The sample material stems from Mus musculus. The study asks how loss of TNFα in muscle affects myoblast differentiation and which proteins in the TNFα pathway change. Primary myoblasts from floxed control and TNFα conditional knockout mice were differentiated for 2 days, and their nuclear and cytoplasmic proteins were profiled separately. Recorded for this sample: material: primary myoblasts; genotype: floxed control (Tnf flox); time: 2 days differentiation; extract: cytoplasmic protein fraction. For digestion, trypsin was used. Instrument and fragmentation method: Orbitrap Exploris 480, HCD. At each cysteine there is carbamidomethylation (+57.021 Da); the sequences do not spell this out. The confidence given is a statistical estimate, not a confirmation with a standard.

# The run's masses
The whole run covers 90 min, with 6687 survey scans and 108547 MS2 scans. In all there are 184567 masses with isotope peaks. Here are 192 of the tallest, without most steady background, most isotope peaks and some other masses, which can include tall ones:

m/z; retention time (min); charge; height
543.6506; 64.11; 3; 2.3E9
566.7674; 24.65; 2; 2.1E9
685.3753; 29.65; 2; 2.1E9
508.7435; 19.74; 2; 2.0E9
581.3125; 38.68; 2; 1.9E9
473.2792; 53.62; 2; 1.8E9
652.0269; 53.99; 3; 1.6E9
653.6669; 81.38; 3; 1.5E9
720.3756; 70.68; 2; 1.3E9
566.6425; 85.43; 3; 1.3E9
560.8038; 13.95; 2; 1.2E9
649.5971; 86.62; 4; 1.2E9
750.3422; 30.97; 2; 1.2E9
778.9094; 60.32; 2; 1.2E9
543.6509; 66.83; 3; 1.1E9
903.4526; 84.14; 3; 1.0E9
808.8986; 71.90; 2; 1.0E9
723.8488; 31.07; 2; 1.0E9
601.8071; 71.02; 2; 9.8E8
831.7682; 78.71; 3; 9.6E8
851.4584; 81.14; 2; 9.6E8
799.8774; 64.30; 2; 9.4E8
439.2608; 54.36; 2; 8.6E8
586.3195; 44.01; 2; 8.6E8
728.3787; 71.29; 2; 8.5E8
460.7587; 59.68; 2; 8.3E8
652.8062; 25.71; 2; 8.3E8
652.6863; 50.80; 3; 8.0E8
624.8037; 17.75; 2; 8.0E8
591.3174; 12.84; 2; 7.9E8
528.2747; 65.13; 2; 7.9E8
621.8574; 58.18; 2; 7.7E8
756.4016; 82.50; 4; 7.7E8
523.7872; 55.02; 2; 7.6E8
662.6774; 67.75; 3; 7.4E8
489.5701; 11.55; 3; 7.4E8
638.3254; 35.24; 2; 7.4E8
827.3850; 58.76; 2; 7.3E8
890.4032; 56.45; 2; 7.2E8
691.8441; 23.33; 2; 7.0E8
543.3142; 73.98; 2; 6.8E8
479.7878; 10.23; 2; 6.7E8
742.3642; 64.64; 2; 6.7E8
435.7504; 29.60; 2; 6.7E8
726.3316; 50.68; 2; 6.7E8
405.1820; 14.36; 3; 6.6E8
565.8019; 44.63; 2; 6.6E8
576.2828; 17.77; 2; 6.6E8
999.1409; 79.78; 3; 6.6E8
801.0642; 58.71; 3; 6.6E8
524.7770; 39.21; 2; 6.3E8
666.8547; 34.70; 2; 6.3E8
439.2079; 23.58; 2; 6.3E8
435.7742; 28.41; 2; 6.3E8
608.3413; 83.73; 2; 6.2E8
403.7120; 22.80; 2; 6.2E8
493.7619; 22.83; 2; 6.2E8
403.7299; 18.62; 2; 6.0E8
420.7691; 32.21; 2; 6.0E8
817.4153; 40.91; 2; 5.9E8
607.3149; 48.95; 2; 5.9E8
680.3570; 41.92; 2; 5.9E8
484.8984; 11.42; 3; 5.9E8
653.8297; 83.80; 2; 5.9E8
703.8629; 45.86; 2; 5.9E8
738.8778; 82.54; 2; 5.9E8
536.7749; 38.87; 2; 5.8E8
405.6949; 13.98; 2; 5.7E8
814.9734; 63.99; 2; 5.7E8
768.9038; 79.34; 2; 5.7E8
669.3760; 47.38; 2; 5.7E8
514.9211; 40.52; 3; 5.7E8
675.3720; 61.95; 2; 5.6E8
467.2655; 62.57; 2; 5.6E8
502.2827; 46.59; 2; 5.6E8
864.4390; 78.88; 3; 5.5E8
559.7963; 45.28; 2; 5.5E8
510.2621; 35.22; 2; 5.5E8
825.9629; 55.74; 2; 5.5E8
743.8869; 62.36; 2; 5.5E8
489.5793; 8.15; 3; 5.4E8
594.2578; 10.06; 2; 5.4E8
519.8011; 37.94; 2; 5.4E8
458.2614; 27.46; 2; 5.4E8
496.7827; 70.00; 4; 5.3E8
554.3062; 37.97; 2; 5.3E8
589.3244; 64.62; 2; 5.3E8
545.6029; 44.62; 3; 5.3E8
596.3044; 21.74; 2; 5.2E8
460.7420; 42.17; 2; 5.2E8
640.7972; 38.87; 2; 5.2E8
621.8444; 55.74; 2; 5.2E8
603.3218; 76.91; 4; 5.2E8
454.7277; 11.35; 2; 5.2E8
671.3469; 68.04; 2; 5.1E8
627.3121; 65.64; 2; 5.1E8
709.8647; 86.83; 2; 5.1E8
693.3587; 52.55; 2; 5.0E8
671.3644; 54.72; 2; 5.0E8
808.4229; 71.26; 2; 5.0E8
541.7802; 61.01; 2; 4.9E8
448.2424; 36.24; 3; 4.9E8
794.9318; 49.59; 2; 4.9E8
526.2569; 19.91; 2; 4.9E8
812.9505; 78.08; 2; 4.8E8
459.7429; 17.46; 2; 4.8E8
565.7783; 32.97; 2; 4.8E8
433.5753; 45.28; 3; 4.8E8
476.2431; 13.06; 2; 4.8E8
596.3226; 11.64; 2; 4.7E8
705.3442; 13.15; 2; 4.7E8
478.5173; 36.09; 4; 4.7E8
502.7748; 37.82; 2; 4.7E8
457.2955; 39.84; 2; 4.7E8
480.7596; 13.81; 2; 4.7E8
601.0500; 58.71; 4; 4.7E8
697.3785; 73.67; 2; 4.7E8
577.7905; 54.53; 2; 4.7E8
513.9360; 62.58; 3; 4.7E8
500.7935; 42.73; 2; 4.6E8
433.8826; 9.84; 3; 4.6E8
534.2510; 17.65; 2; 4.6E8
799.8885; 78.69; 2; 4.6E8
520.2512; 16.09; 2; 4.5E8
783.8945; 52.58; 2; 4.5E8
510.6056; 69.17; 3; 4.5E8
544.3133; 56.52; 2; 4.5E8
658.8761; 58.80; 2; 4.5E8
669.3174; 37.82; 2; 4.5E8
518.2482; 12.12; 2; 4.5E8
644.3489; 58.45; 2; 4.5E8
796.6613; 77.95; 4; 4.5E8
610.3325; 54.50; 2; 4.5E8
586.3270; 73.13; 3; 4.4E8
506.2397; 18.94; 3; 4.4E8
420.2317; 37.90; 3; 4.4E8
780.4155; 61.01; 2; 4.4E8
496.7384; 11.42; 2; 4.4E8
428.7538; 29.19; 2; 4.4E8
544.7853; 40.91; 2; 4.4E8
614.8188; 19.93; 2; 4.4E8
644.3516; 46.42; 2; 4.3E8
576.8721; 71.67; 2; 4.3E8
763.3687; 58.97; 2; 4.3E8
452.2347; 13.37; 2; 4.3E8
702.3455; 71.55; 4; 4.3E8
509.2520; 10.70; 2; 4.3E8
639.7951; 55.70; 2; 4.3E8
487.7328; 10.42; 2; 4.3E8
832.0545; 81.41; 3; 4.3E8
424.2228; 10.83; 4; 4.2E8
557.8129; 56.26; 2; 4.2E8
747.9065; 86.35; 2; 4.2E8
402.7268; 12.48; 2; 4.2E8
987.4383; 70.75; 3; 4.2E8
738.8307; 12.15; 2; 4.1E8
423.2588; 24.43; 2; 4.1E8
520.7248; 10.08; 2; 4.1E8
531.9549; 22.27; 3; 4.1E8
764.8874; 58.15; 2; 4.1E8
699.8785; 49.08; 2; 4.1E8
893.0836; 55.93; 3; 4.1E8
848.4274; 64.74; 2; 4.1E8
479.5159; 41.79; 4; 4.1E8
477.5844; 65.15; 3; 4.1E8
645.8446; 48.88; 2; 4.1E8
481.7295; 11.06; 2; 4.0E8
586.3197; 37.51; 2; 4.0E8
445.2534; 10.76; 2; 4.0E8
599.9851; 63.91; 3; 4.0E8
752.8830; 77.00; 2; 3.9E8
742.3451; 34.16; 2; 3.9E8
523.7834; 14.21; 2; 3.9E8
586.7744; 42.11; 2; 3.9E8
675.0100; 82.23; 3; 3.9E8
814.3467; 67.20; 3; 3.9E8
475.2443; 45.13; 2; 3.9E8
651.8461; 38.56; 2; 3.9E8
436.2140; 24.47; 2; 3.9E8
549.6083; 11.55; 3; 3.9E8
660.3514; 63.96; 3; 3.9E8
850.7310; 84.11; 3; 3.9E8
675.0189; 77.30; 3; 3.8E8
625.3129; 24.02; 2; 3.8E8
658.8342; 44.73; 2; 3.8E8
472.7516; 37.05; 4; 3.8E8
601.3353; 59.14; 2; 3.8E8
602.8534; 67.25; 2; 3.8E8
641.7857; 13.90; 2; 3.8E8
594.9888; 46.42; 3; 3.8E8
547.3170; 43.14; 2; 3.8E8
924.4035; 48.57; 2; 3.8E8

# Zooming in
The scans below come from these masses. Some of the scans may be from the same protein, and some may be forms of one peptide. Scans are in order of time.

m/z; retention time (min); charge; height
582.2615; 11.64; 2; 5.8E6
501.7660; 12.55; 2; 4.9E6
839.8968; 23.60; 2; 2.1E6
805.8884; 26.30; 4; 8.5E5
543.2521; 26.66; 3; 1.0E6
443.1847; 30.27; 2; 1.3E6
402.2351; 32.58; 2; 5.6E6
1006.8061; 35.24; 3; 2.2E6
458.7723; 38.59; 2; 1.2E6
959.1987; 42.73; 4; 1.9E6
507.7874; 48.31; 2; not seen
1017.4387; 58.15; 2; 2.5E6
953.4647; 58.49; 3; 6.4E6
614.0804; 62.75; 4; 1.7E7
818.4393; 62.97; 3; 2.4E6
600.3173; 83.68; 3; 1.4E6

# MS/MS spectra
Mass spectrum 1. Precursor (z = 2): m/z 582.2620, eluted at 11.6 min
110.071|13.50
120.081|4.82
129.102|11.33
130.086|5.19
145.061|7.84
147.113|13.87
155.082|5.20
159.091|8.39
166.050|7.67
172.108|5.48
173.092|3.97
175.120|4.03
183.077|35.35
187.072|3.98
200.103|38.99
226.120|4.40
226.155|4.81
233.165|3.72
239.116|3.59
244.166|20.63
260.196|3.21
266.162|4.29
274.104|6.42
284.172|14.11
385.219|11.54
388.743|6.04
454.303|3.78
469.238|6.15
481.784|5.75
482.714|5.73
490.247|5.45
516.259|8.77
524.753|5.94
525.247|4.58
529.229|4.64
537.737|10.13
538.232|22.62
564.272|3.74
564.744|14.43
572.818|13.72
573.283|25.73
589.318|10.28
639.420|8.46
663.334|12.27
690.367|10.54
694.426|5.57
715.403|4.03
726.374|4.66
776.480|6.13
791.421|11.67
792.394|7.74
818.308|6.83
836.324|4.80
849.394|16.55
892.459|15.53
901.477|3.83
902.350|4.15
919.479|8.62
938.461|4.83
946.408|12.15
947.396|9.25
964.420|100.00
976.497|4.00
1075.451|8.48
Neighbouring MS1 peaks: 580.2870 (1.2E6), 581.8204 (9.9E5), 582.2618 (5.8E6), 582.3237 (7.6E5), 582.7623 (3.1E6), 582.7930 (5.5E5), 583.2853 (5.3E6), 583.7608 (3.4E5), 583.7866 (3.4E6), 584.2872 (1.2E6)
Likeliest peptide: AQN[Deamidated]GEFMTHK, 99%
From: Caldesmon 1 (Cald1, E9QA16)
Interpreted peaks: 147.11 is y1 | 284.17 is y2 | 385.22 is y3 | 516.26 is y4 | 663.33 is y5 | 849.39 is y7 | 964.42 is y8 | 482.71 is y8(2+) | 200.10 is b2 | 129.10 is y1-H2O | 130.09 is y1-NH3 | 266.16 is y2-H2O | 946.41 is y8-H2O | 947.40 is y8-NH3 | 1075.45 is y9-NH3 | 537.74 is y9-H2O(2+) | 538.23 is y9-NH3(2+) | 183.08 is b2-NH3 | 172.11 is a2 | 187.07 is internal GE | 239.12 is internal TH | 110.07 is imm(H) | 120.08 is imm(F)

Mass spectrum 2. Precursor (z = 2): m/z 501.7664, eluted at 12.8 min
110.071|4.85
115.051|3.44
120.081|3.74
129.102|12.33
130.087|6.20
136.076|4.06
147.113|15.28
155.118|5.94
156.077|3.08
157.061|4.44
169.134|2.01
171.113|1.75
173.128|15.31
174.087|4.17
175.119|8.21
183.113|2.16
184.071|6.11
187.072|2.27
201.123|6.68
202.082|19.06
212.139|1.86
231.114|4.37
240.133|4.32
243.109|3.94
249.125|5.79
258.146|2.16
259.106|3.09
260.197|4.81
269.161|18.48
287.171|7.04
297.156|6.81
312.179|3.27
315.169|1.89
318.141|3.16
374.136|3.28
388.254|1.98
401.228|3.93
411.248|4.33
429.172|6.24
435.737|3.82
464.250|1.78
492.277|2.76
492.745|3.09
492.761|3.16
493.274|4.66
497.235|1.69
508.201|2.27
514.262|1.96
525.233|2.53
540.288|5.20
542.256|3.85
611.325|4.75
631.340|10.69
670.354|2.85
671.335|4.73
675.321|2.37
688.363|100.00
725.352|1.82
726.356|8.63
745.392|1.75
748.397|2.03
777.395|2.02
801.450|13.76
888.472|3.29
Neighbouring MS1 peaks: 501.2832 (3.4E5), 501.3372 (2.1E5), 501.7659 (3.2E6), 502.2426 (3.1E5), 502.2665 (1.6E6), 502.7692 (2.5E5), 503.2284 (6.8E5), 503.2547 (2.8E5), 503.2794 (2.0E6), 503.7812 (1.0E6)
Likeliest peptide: GGSLGENQIK, 99%
From: Caldesmon 1 (Cald1, E9QA16)
Interpreted peaks: 147.11 is y1 | 260.20 is y2 | 388.25 is y3 | 631.34 is y5 | 688.36 is y6 | 801.45 is y7 | 401.23 is y7(2+) | 888.47 is y8 | 115.05 is b2 | 202.08 is b3 | 315.17 is b4 | 129.10 is y1-H2O | 130.09 is y1-NH3 | 670.35 is y6-H2O | 671.34 is y6-NH3 | 435.74 is y8-H2O(2+) | 464.25 is y9-H2O(2+) | 184.07 is b3-H2O | 297.16 is b4-H2O | 174.09 is a3 | 287.17 is a4 | 492.76 is precursor-H2O(2+) | 171.11 is internal LG | 173.13 is internal SL-CO | 183.11 is internal SL-H2O | 187.07 is internal GE | 201.12 is internal SL | 240.13 is internal GSL-H2O | 243.11 is internal NQ | 258.15 is internal GSL | 429.17 is internal GENQ

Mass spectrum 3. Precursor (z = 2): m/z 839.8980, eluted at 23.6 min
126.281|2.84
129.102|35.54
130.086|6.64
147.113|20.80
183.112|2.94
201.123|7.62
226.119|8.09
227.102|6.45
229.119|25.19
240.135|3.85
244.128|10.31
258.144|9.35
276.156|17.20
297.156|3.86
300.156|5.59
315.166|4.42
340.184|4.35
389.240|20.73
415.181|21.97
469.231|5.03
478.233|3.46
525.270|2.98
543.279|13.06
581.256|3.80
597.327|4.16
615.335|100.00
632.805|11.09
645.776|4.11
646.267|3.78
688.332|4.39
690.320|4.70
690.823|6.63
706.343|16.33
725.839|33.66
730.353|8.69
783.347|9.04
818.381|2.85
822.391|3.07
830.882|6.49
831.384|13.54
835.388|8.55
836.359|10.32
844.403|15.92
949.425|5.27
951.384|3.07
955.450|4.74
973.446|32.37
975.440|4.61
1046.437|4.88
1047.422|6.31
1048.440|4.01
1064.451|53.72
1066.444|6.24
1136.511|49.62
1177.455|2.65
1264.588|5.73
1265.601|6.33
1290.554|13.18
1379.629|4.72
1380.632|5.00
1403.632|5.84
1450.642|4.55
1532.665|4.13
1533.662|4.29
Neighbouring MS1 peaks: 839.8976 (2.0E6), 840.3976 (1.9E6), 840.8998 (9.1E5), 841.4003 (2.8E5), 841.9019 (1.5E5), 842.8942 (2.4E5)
Likeliest peptide: LDADKYENDPELEK, 99%
From: Acireductone dioxygenase (Adi1, Q99JT9)
Interpreted peaks: 147.11 is y1 | 276.16 is y2 | 389.24 is y3 | 615.34 is y5 | 730.35 is y6 | 844.40 is y7 | 973.45 is y8 | 1136.51 is y9 | 1264.59 is y10 | 632.81 is y10(2+) | 1379.63 is y11 | 690.32 is y11(2+) | 725.84 is y12(2+) | 783.35 is y13(2+) | 229.12 is b2 | 300.16 is b3 | 415.18 is b4 | 543.28 is b5 | 706.34 is b6 | 835.39 is b7 | 949.43 is b8 | 1064.45 is b9 | 581.26 is b10(2+) | 1290.55 is b11 | 645.78 is b11(2+) | 1403.63 is b12 | 1532.67 is b13 | 129.10 is y1-H2O | 130.09 is y1-NH3 | 258.14 is y2-H2O | 597.33 is y5-H2O | 955.45 is y8-H2O | 525.27 is b5-H2O | 688.33 is b6-H2O | 1046.44 is b9-H2O | 1047.42 is b9-NH3 | 201.12 is a2 | 830.88 is precursor-H2O(2+) | 831.38 is precursor-NH3(2+) | 227.10 is internal PE | 244.13 is internal DK | 315.17 is internal ADK | 340.18 is internal PEL | 469.23 is internal PELE | 478.23 is internal ADKY | 690.82 is y11(2+) M+1 | 1265.60 is y10 M+1 | 1380.63 is y11 M+1 | 1533.66 is b13 M+1

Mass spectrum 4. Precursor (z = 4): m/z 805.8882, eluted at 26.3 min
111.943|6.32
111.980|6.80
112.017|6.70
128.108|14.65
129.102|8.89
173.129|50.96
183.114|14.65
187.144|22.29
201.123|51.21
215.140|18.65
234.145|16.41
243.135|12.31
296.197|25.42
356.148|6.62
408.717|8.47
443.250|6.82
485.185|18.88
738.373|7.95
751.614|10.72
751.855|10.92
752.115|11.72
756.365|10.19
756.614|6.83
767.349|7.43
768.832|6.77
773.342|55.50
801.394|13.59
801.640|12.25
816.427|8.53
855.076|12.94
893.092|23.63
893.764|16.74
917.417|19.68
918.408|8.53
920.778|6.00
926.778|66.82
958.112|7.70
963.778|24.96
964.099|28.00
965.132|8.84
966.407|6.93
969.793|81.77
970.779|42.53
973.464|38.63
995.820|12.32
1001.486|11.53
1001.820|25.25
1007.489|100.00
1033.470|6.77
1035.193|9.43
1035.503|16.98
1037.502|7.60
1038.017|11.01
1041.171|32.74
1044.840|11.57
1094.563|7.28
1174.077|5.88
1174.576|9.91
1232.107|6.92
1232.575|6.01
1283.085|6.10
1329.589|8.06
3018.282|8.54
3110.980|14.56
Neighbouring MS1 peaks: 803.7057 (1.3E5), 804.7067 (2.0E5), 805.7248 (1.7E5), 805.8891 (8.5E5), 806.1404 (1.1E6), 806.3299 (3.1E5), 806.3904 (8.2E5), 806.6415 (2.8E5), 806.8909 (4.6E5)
Likeliest peptide: VTLETNTDCLKPEEDRNKENQETLESK, 90%
From: STE20-like serine/threonine-protein kinase (Slk, O54988)
Interpreted peaks: 234.15 is y2 | 738.37 is y12(2+) | 973.46 is y16(2+) | 1037.50 is y17(2+) | 1174.08 is y19(2+) | 855.08 is y21(3+) | 893.09 is y22(3+) | 926.78 is y23(3+) | 969.79 is y24(3+) | 1007.49 is y25(3+) | 1041.17 is y26(3+) | 201.12 is b2 | 443.25 is b4 | 129.10 is y1-H2O | 816.43 is y7-H2O | 408.72 is y7-H2O(2+) | 183.11 is b2-H2O | 296.20 is b3-H2O | 173.13 is a2 | 801.39 is precursor-H2O(4+) | 801.64 is precursor-NH3(4+) | 187.14 is internal TL-CO | 215.14 is internal TL | 243.14 is internal LE | 356.15 is internal PEE | 1174.58 is y19(2+) M+1

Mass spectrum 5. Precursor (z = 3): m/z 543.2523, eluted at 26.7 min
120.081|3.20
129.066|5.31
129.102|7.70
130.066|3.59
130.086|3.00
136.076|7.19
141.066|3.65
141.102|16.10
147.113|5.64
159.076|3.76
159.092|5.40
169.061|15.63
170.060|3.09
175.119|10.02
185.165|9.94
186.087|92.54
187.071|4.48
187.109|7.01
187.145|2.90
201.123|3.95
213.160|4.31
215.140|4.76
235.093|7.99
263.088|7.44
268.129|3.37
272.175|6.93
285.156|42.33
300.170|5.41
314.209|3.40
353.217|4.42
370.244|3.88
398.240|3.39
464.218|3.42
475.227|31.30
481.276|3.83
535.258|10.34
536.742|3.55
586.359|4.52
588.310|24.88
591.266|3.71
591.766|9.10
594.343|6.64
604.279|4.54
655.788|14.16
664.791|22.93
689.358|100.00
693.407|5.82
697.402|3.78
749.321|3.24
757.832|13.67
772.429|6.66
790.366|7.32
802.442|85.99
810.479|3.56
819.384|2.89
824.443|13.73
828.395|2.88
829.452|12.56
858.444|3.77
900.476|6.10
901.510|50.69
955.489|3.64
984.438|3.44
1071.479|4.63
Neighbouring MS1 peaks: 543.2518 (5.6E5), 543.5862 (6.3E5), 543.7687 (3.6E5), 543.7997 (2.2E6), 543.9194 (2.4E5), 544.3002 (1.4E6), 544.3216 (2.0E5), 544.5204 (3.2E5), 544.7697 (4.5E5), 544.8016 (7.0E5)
Likeliest peptide: LWEQSGHWEHYR, 99%
From: Threonine--tRNA ligase, mitochondrial (Tars2, Q3UQ84)
Interpreted peaks: 175.12 is y1 | 604.28 is y4 | 790.37 is y5 | 464.22 is y6(2+) | 984.44 is y7 | 1071.48 is y8 | 664.79 is y10(2+) | 757.83 is y11(2+) | 300.17 is b2 | 591.27 is y9-H2O(2+) | 591.77 is y9-NH3(2+) | 655.79 is y10-H2O(2+) | 749.32 is y11-NH3(2+) | 272.18 is a2 | 136.08 is imm(Y) | 159.09 is imm(W)

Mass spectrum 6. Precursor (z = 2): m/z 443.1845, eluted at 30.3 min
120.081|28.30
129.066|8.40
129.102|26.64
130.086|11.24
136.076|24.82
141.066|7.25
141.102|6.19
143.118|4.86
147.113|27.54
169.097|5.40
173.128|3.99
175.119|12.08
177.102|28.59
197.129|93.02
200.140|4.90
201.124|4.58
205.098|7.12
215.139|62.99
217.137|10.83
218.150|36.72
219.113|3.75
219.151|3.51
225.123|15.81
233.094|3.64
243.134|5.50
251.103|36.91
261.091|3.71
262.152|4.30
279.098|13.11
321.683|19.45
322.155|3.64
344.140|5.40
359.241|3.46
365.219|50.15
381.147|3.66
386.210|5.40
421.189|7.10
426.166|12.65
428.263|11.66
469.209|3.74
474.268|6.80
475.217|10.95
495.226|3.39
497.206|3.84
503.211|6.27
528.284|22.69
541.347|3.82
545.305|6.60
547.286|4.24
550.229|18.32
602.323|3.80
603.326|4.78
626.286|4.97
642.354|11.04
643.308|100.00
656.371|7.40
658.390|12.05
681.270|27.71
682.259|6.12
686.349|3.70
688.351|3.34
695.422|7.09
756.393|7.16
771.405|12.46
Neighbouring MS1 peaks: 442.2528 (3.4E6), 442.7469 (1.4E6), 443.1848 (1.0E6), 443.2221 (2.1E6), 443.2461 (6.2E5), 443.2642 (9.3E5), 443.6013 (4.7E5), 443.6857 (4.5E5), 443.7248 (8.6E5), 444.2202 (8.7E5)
Likeliest peptide: GFMEMDR, 90%
From: Lipid droplet-regulating VLDL assembly factor AUP1 (Aup1, P70295)
Interpreted peaks: 175.12 is y1 | 421.19 is y3 | 550.23 is y4 | 681.27 is y5 | 205.10 is b2 | 177.10 is a2 | 120.08 is imm(F)

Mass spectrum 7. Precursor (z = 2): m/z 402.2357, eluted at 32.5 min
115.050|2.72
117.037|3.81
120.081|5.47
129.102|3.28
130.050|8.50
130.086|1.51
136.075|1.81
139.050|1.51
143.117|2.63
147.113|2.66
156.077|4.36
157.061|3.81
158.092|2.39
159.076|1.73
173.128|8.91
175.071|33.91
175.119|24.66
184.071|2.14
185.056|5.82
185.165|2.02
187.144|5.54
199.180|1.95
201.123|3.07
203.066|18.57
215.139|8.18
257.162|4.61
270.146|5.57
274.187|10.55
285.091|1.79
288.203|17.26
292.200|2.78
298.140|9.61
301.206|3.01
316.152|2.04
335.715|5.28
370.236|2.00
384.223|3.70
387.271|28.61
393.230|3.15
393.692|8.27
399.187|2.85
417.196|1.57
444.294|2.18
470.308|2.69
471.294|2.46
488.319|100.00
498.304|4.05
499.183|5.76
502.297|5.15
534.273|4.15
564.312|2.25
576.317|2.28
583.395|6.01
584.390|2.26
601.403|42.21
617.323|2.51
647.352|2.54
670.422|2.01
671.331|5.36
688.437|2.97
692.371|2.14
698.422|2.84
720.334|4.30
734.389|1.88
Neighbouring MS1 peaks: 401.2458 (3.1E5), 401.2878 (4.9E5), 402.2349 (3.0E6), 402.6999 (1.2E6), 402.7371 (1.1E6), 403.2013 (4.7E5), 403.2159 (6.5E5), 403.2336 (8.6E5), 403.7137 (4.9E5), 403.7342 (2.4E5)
Likeliest peptide: DSLTLVR, 99%
From: Tissue factor (F3, P20352)
Interpreted peaks: 175.12 is y1 | 274.19 is y2 | 387.27 is y3 | 488.32 is y4 | 601.40 is y5 | 301.21 is y5(2+) | 688.44 is y6 | 203.07 is b2 | 316.15 is b3 | 417.20 is b4 | 158.09 is y1-NH3 | 257.16 is y2-NH3 | 470.31 is y4-H2O | 471.29 is y4-NH3 | 583.40 is y5-H2O | 292.20 is y5-H2O(2+) | 670.42 is y6-H2O | 335.72 is y6-H2O(2+) | 185.06 is b2-H2O | 298.14 is b3-H2O | 399.19 is b4-H2O | 175.07 is a2 | 393.23 is precursor-H2O(2+) | 173.13 is internal SL-CO | 187.14 is internal LT-CO | 201.12 is internal SL | 215.14 is internal LT

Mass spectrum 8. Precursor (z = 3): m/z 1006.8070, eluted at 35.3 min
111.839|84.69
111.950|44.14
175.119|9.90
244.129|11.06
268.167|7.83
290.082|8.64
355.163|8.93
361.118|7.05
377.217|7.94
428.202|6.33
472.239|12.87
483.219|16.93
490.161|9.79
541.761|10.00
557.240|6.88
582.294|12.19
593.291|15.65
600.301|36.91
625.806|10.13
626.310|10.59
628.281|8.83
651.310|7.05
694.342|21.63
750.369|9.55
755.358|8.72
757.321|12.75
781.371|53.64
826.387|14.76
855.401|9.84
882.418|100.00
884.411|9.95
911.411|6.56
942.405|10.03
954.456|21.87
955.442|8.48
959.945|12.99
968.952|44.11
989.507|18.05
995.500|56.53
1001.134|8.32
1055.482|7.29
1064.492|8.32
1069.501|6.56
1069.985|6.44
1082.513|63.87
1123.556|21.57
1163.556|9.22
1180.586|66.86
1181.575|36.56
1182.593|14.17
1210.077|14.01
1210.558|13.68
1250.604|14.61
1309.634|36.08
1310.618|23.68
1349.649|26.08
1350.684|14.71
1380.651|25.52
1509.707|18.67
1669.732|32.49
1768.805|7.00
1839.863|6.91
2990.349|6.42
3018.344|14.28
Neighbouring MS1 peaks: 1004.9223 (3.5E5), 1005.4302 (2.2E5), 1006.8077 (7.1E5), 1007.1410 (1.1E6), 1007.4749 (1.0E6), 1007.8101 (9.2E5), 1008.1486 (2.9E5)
Likeliest peptide: VEDKQPEQQPAVCEAEGQLTSTSETTR, 99%
From: STE20-like serine/threonine-protein kinase (Slk, O54988)
Interpreted peaks: 175.12 is y1 | 377.22 is y3 | 593.29 is y5 | 694.34 is y6 | 781.37 is y7 | 882.42 is y8 | 995.50 is y9 | 1123.56 is y10 | 1180.59 is y11 | 1309.63 is y12 | 1380.65 is y13 | 1669.73 is y15 | 1768.81 is y16 | 1839.86 is y17 | 968.95 is y18(2+) | 1210.08 is y22(2+) | 472.24 is b4 | 600.30 is b5 | 826.39 is b7 | 954.46 is b8 | 1082.51 is b9 | 541.76 is b9(2+) | 1250.60 is b11 | 625.81 is b11(2+) | 1509.71 is b13 | 755.36 is b13(2+) | 855.40 is b15(2+) | 1163.56 is y11-NH3 | 959.95 is y18-H2O(2+) | 582.29 is b5-H2O | 1064.49 is b9-H2O | 911.41 is b16-NH3(2+) | 1001.13 is precursor-NH3(3+) | 244.13 is internal DK | 268.17 is internal PAV | 290.08 is internal CE | 355.16 is internal QPE | 361.12 is internal CEA | 483.22 is internal QPEQ | 490.16 is internal CEAE | 557.24 is internal PAVCE | 628.28 is internal PAVCEA | 651.31 is internal PEQQPA | 626.31 is b11(2+) M+1

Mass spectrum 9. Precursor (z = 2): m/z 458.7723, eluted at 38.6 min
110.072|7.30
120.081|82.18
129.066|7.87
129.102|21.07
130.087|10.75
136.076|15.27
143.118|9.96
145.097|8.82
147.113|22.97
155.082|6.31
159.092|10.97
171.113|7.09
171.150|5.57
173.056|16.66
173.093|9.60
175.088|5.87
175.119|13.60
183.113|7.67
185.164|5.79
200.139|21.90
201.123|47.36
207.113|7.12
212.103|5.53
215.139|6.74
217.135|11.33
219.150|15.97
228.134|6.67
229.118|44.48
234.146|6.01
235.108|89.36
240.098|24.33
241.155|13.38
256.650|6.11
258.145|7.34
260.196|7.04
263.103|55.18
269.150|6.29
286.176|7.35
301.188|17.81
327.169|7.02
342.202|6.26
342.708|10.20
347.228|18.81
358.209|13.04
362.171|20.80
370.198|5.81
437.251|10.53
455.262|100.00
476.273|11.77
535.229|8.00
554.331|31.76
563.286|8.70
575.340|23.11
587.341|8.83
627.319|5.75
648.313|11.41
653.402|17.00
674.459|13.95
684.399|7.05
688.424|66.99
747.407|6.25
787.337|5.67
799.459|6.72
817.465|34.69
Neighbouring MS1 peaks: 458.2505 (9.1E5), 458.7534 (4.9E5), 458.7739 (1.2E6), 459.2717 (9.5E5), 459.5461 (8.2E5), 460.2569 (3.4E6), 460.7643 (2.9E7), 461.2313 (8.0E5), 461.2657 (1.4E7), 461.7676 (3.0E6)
Likeliest peptide: VELVESLK, 99%
From: Lipid droplet-regulating VLDL assembly factor AUP1 (Aup1, P70295)
Interpreted peaks: 147.11 is y1 | 260.20 is y2 | 347.23 is y3 | 476.27 is y4 | 575.34 is y5 | 688.42 is y6 | 817.47 is y7 | 229.12 is b2 | 342.20 is b3 | 129.10 is y1-H2O | 130.09 is y1-NH3 | 799.46 is y7-H2O | 201.12 is a2

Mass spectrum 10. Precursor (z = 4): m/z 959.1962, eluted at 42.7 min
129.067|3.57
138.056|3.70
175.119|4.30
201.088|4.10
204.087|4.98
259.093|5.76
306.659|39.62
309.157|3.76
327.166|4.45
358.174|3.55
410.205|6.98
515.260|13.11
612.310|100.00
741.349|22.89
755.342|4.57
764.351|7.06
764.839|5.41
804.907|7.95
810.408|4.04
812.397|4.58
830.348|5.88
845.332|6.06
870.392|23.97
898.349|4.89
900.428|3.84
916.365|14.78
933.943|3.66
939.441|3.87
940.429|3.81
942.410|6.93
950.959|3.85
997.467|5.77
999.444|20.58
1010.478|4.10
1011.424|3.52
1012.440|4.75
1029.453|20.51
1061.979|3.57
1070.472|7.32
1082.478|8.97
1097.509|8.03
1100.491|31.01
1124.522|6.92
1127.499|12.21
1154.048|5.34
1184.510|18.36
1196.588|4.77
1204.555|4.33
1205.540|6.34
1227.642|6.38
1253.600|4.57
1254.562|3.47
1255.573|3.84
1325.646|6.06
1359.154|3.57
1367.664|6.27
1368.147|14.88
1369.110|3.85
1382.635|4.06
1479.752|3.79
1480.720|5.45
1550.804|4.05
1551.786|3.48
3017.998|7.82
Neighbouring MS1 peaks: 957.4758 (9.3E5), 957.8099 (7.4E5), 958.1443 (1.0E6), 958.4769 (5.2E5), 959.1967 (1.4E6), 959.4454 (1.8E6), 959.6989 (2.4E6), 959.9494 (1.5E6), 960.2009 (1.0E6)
Likeliest peptide: AAQSGEGDEALAPTQTLAEKPTEGPEAGGAEEEPPGGER, 99%
From: STE20-like serine/threonine-protein kinase (Slk, O54988)
Interpreted peaks: 175.12 is y1 | 515.26 is y5 | 612.31 is y6 | 306.66 is y6(2+) | 741.35 is y7 | 870.39 is y8 | 999.44 is y9 | 1070.47 is y10 | 1127.50 is y11 | 1184.51 is y12 | 1255.57 is y13 | 997.47 is y20(2+) | 1061.98 is y21(2+) | 1097.51 is y22(2+) | 1154.05 is y23(2+) | 1204.56 is y24(2+) | 1367.66 is y27(2+) | 358.17 is b4 | 845.33 is b9 | 916.37 is b10 | 1029.45 is b11 | 1100.49 is b12 | 1325.65 is b27(2+) | 1382.64 is b29(2+) | 1359.15 is y27-NH3(2+) | 898.35 is b10-H2O | 1011.42 is b11-H2O | 1012.44 is b11-NH3 | 1082.48 is b12-H2O | 129.07 is internal AG | 201.09 is internal EA | 259.09 is internal EE | 309.16 is internal PPGG | 327.17 is internal PTQ

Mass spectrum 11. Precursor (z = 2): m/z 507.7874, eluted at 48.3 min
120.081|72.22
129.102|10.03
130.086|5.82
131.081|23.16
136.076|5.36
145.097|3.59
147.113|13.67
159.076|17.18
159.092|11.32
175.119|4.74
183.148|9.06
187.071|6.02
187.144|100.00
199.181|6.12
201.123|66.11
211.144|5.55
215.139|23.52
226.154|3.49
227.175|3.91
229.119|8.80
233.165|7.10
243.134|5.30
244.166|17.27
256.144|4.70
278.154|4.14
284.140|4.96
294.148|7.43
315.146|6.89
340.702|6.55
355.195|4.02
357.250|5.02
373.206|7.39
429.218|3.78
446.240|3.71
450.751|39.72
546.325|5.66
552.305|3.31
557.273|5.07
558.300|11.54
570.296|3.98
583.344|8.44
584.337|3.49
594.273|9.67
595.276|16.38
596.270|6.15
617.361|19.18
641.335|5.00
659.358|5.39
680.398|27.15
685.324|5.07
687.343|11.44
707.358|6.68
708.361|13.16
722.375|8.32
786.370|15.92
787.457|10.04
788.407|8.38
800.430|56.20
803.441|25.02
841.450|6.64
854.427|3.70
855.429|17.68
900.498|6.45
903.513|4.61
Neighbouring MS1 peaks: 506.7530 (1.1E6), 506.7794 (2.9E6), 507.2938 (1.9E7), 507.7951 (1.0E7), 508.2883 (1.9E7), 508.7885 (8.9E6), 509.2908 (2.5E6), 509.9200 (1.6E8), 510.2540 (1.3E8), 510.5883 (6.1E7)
Likeliest peptide: TILEWQPK, 99%
From: Tissue factor (F3, P20352)
Interpreted peaks: 147.11 is y1 | 244.17 is y2 | 558.30 is y4 | 687.34 is y5 | 800.43 is y6 | 215.14 is b2 | 129.10 is y1-H2O | 130.09 is y1-NH3 | 226.15 is y2-H2O | 355.20 is y3-NH3 | 187.14 is a2 | 557.27 is internal LEWQ | 159.09 is imm(W)

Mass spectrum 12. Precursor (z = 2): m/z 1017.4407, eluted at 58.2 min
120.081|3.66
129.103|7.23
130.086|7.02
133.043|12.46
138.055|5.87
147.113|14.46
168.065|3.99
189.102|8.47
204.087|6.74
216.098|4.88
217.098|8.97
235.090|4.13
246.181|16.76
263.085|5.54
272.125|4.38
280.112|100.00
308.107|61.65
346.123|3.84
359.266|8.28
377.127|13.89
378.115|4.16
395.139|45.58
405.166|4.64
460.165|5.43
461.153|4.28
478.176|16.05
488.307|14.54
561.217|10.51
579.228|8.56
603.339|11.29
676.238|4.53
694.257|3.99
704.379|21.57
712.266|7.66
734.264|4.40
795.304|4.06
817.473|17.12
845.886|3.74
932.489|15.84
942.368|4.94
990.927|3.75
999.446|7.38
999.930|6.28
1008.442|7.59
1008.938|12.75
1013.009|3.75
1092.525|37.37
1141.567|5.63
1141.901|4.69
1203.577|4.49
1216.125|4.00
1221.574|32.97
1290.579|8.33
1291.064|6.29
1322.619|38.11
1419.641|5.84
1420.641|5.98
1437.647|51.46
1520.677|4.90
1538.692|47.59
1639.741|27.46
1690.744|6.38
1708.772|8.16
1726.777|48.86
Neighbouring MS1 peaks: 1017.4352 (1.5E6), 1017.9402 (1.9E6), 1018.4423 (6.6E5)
Likeliest peptide: CFSTTDTECDLTDEIVK, 99%
From: Tissue factor (F3, P20352)
Interpreted peaks: 147.11 is y1 | 246.18 is y2 | 359.27 is y3 | 488.31 is y4 | 603.34 is y5 | 704.38 is y6 | 817.47 is y7 | 932.49 is y8 | 1092.53 is y9 | 1221.57 is y10 | 1322.62 is y11 | 1437.65 is y12 | 1538.69 is y13 | 1639.74 is y14 | 1726.78 is y15 | 308.11 is b2 | 395.14 is b3 | 712.27 is b6 | 942.37 is b8 | 129.10 is y1-H2O | 130.09 is y1-NH3 | 1203.58 is y10-H2O | 1419.64 is y12-H2O | 1520.68 is y13-H2O | 1708.77 is y15-H2O | 377.13 is b3-H2O | 478.18 is b4-H2O | 579.23 is b5-H2O | 694.26 is b6-H2O | 795.30 is b7-H2O | 133.04 is a1 | 280.11 is a2 | 1008.44 is precursor-H2O(2+) | 1008.94 is precursor-NH3(2+) | 346.12 is internal DTE | 120.08 is imm(F) | 1420.64 is y12-H2O M+1

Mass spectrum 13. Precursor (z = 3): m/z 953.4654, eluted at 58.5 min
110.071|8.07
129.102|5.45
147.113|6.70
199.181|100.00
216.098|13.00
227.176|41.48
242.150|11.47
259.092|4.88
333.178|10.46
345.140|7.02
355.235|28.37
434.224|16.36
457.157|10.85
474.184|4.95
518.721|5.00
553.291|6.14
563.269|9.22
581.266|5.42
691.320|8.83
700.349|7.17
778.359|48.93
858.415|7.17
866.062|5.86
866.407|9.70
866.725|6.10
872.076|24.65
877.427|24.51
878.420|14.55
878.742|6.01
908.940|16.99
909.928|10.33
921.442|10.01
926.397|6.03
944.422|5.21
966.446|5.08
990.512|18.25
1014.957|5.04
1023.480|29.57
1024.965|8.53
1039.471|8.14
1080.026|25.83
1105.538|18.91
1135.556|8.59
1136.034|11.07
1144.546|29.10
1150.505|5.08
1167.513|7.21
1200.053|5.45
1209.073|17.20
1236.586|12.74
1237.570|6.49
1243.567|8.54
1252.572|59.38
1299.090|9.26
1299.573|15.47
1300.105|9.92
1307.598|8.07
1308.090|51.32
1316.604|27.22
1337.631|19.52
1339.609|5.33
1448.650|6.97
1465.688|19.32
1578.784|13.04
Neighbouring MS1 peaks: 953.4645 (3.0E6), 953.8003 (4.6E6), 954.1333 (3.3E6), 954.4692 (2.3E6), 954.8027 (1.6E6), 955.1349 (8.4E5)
Likeliest peptide: LIQSEEINDTHIQTMDLVSQETGEK, 99%
From: STE20-like serine/threonine-protein kinase (Slk, O54988)
Interpreted peaks: 147.11 is y1 | 333.18 is y3 | 434.22 is y4 | 563.27 is y5 | 691.32 is y6 | 778.36 is y7 | 877.43 is y8 | 990.51 is y9 | 1105.54 is y10 | 1236.59 is y11 | 1337.63 is y12 | 1465.69 is y13 | 1578.78 is y14 | 858.42 is y15(2+) | 908.94 is y16(2+) | 966.45 is y17(2+) | 1023.48 is y18(2+) | 1080.03 is y19(2+) | 1144.55 is y20(2+) | 1209.07 is y21(2+) | 1252.57 is y22(2+) | 1316.60 is y23(2+) | 227.18 is b2 | 355.24 is b3 | 700.35 is b6 | 129.10 is y1-H2O | 1448.65 is y13-NH3 | 1014.96 is y18-NH3(2+) | 1135.56 is y20-H2O(2+) | 1136.03 is y20-NH3(2+) | 1200.05 is y21-H2O(2+) | 1243.57 is y22-H2O(2+) | 1307.60 is y23-H2O(2+) | 1308.09 is y23-NH3(2+) | 553.29 is b5-H2O | 199.18 is a2 | 216.10 is internal QS | 242.15 is internal IQ | 259.09 is internal EE | 345.14 is internal QSE | 474.18 is internal QSEE | 110.07 is imm(H)

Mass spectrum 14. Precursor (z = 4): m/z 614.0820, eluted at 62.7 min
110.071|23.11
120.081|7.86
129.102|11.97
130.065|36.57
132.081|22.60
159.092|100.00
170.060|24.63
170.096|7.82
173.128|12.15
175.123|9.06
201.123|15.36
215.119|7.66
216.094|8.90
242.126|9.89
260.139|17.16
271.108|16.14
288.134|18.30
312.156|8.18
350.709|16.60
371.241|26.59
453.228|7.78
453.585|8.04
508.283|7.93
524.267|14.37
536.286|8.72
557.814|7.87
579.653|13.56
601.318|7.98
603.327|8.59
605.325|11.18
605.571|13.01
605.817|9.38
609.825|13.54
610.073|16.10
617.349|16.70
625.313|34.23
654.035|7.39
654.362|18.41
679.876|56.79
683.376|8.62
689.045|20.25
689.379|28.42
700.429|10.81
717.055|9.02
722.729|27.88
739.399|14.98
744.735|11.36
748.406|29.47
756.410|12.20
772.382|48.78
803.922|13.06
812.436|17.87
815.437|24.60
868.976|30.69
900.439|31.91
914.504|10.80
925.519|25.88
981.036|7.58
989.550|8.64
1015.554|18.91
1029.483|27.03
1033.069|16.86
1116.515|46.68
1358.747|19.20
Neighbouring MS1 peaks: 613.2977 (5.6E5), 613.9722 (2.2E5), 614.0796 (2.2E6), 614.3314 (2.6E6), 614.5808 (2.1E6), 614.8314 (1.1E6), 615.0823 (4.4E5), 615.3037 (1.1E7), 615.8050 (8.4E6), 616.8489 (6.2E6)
Likeliest peptide: WTTSQLLQHPFVTVDSNKPVR, 99%
From: STE20-like serine/threonine-protein kinase (Slk, O54988)
Interpreted peaks: 371.24 is y3 | 350.71 is y6(2+) | 815.44 is y7 | 914.50 is y8 | 1015.55 is y9 | 508.28 is y9(2+) | 557.81 is y10(2+) | 1358.75 is y12 | 679.88 is y12(2+) | 453.59 is y12(3+) | 748.41 is y13(2+) | 812.44 is y14(2+) | 868.98 is y15(2+) | 579.65 is y15(3+) | 925.52 is y16(2+) | 617.35 is y16(3+) | 989.55 is y17(2+) | 1033.07 is y18(2+) | 689.05 is y18(3+) | 722.73 is y19(3+) | 756.41 is y20(3+) | 288.13 is b2 | 739.40 is y13-H2O(2+) | 803.92 is y14-NH3(2+) | 981.04 is y17-NH3(2+) | 260.14 is a2 | 609.83 is precursor-NH3(4+) | 173.13 is internal VT-CO | 201.12 is internal VT | 110.07 is imm(H) | 120.08 is imm(F) | 159.09 is imm(W) | 610.07 is precursor-NH3(4+) M+1 | 689.38 is y18(3+) M+1

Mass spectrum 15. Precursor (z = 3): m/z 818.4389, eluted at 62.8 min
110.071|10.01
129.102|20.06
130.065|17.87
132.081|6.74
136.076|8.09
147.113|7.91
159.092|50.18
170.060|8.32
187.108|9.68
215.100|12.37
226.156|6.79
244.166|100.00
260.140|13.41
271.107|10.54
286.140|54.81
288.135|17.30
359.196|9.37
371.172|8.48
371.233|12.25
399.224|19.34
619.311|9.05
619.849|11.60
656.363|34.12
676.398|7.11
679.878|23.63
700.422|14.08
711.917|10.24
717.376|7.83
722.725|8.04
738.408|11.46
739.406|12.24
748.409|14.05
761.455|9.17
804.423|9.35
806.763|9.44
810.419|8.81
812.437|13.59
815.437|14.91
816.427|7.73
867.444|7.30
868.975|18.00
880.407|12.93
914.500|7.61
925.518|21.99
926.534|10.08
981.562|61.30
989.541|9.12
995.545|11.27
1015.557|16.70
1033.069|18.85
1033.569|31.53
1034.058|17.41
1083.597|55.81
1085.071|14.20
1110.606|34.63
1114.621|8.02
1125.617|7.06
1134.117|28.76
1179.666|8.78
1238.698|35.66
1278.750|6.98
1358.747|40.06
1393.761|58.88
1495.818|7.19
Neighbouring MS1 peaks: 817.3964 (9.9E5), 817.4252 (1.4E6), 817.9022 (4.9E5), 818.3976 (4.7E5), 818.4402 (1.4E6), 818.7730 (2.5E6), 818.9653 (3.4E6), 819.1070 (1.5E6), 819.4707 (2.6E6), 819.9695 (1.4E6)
Same neutral mass as scan 14, at another charge and at about the same time. The peaks in common include scan 14's y12(2+), y13(2+), y14(2+), y15(2+), y16(2+), y17(2+), y18(2+) and y19(3+).
Likeliest peptide: WTTSQLLQHPFVTVDSNKPVR, 99%
From: STE20-like serine/threonine-protein kinase (Slk, O54988)
Interpreted peaks: 371.23 is y3 | 700.42 is y6 | 815.44 is y7 | 914.50 is y8 | 1015.56 is y9 | 1114.62 is y10 | 1358.75 is y12 | 679.88 is y12(2+) | 1495.82 is y13 | 748.41 is y13(2+) | 812.44 is y14(2+) | 868.98 is y15(2+) | 925.52 is y16(2+) | 989.54 is y17(2+) | 1033.07 is y18(2+) | 1083.60 is y19(2+) | 722.73 is y19(3+) | 1134.12 is y20(2+) | 288.14 is b2 | 399.22 is y7-H2O(2+) | 739.41 is y13-H2O(2+) | 1125.62 is y20-NH3(2+) | 371.17 is b3-H2O | 260.14 is a2 | 110.07 is imm(H) | 159.09 is imm(W) | 1033.57 is y18(2+) M+1
Probable co-eluting peptide: DVAIKEPLVDVVDPK, 2+, precursor 818.96. Ions: 147.11 is y1 | 244.17 is y2 | 286.14 is b3 | 359.20 is y3 | 656.36 is b6 | 981.56 is y9 | 1110.61 is y10 | 1179.67 is b11 | 1238.70 is y11 | 1393.76 is b13

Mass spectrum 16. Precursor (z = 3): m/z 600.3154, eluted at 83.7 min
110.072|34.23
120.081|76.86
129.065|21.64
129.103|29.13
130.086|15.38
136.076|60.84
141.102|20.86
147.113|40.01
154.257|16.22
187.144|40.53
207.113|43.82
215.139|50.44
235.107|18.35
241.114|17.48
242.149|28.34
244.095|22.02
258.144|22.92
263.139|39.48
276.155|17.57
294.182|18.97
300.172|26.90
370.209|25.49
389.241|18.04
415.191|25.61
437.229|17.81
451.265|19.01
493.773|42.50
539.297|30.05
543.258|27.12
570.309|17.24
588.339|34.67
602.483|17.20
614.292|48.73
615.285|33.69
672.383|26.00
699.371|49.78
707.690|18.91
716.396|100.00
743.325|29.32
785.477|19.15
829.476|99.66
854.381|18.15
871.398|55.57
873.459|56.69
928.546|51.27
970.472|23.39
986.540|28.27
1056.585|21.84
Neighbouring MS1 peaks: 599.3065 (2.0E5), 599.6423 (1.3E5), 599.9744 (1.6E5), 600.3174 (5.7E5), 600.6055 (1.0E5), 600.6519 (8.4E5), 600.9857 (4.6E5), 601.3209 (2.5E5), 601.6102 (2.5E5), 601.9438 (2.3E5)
Likeliest peptide: LWDQAEQVLQQALEK, 99%
From: Threonine--tRNA ligase, mitochondrial (Tars2, Q3UQ84)
Interpreted peaks: 147.11 is y1 | 276.16 is y2 | 389.24 is y3 | 588.34 is y5 | 716.40 is y6 | 829.48 is y7 | 928.55 is y8 | 300.17 is b2 | 415.19 is b3 | 543.26 is b4 | 614.29 is b5 | 743.33 is b6 | 871.40 is b7 | 970.47 is b8 | 129.10 is y1-H2O | 130.09 is y1-NH3 | 258.14 is y2-H2O | 699.37 is y6-NH3 | 854.38 is b7-NH3 | 242.15 is internal LQ | 244.10 is internal DQ | 370.21 is internal LQQ

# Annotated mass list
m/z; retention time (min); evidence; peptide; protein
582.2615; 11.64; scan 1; AQN[Deamidated]GEFMTHK; Cald1
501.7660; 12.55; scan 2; GGSLGENQIK; Cald1
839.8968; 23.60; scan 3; LDADKYENDPELEK; Adi1
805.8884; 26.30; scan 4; VTLETNTDCLKPEEDRNKENQETLESK; Slk
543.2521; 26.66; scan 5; LWEQSGHWEHYR; Tars2
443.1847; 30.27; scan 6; GFMEMDR; Aup1
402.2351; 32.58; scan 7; DSLTLVR; F3
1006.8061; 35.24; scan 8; VEDKQPEQQPAVCEAEGQLTSTSETTR; Slk
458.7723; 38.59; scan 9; VELVESLK; Aup1
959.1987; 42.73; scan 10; AAQSGEGDEALAPTQTLAEKPTEGPEAGGAEEEPPGGER; Slk
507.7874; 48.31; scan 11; TILEWQPK; F3
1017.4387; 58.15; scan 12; CFSTTDTECDLTDEIVK; F3
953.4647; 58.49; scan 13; LIQSEEINDTHIQTMDLVSQETGEK; Slk
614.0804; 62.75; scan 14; WTTSQLLQHPFVTVDSNKPVR; Slk
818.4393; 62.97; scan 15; WTTSQLLQHPFVTVDSNKPVR; Slk
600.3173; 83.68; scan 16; LWDQAEQVLQQALEK; Tars2

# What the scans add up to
- Scans 1 and 2: 2 peptides of Caldesmon 1 (Cald1, E9QA16). These scans cover residues 198-207 and 236-245 of its 536 residues.
- Scans 4, 8, 10, 13, 14 and 15: 5 peptides of STE20-like serine/threonine-protein kinase (Slk, O54988). These scans cover residues 281-301, 454-505 and 563-628 of its 1233 residues.
- Scans 5 and 16: 2 peptides of Threonine--tRNA ligase, mitochondrial (Tars2, Q3UQ84). These scans cover residues 366-377 and 512-526 of its 723 residues.
- Scans 6 and 9: 2 peptides of Lipid droplet-regulating VLDL assembly factor AUP1 (Aup1, P70295). These scans cover residues 128-134 and 136-143 of its 410 residues.
- Scans 7, 11 and 12: 3 peptides of Tissue factor (F3, P20352). These scans cover residues 47-54, 75-91 and 161-167 of its 294 residues.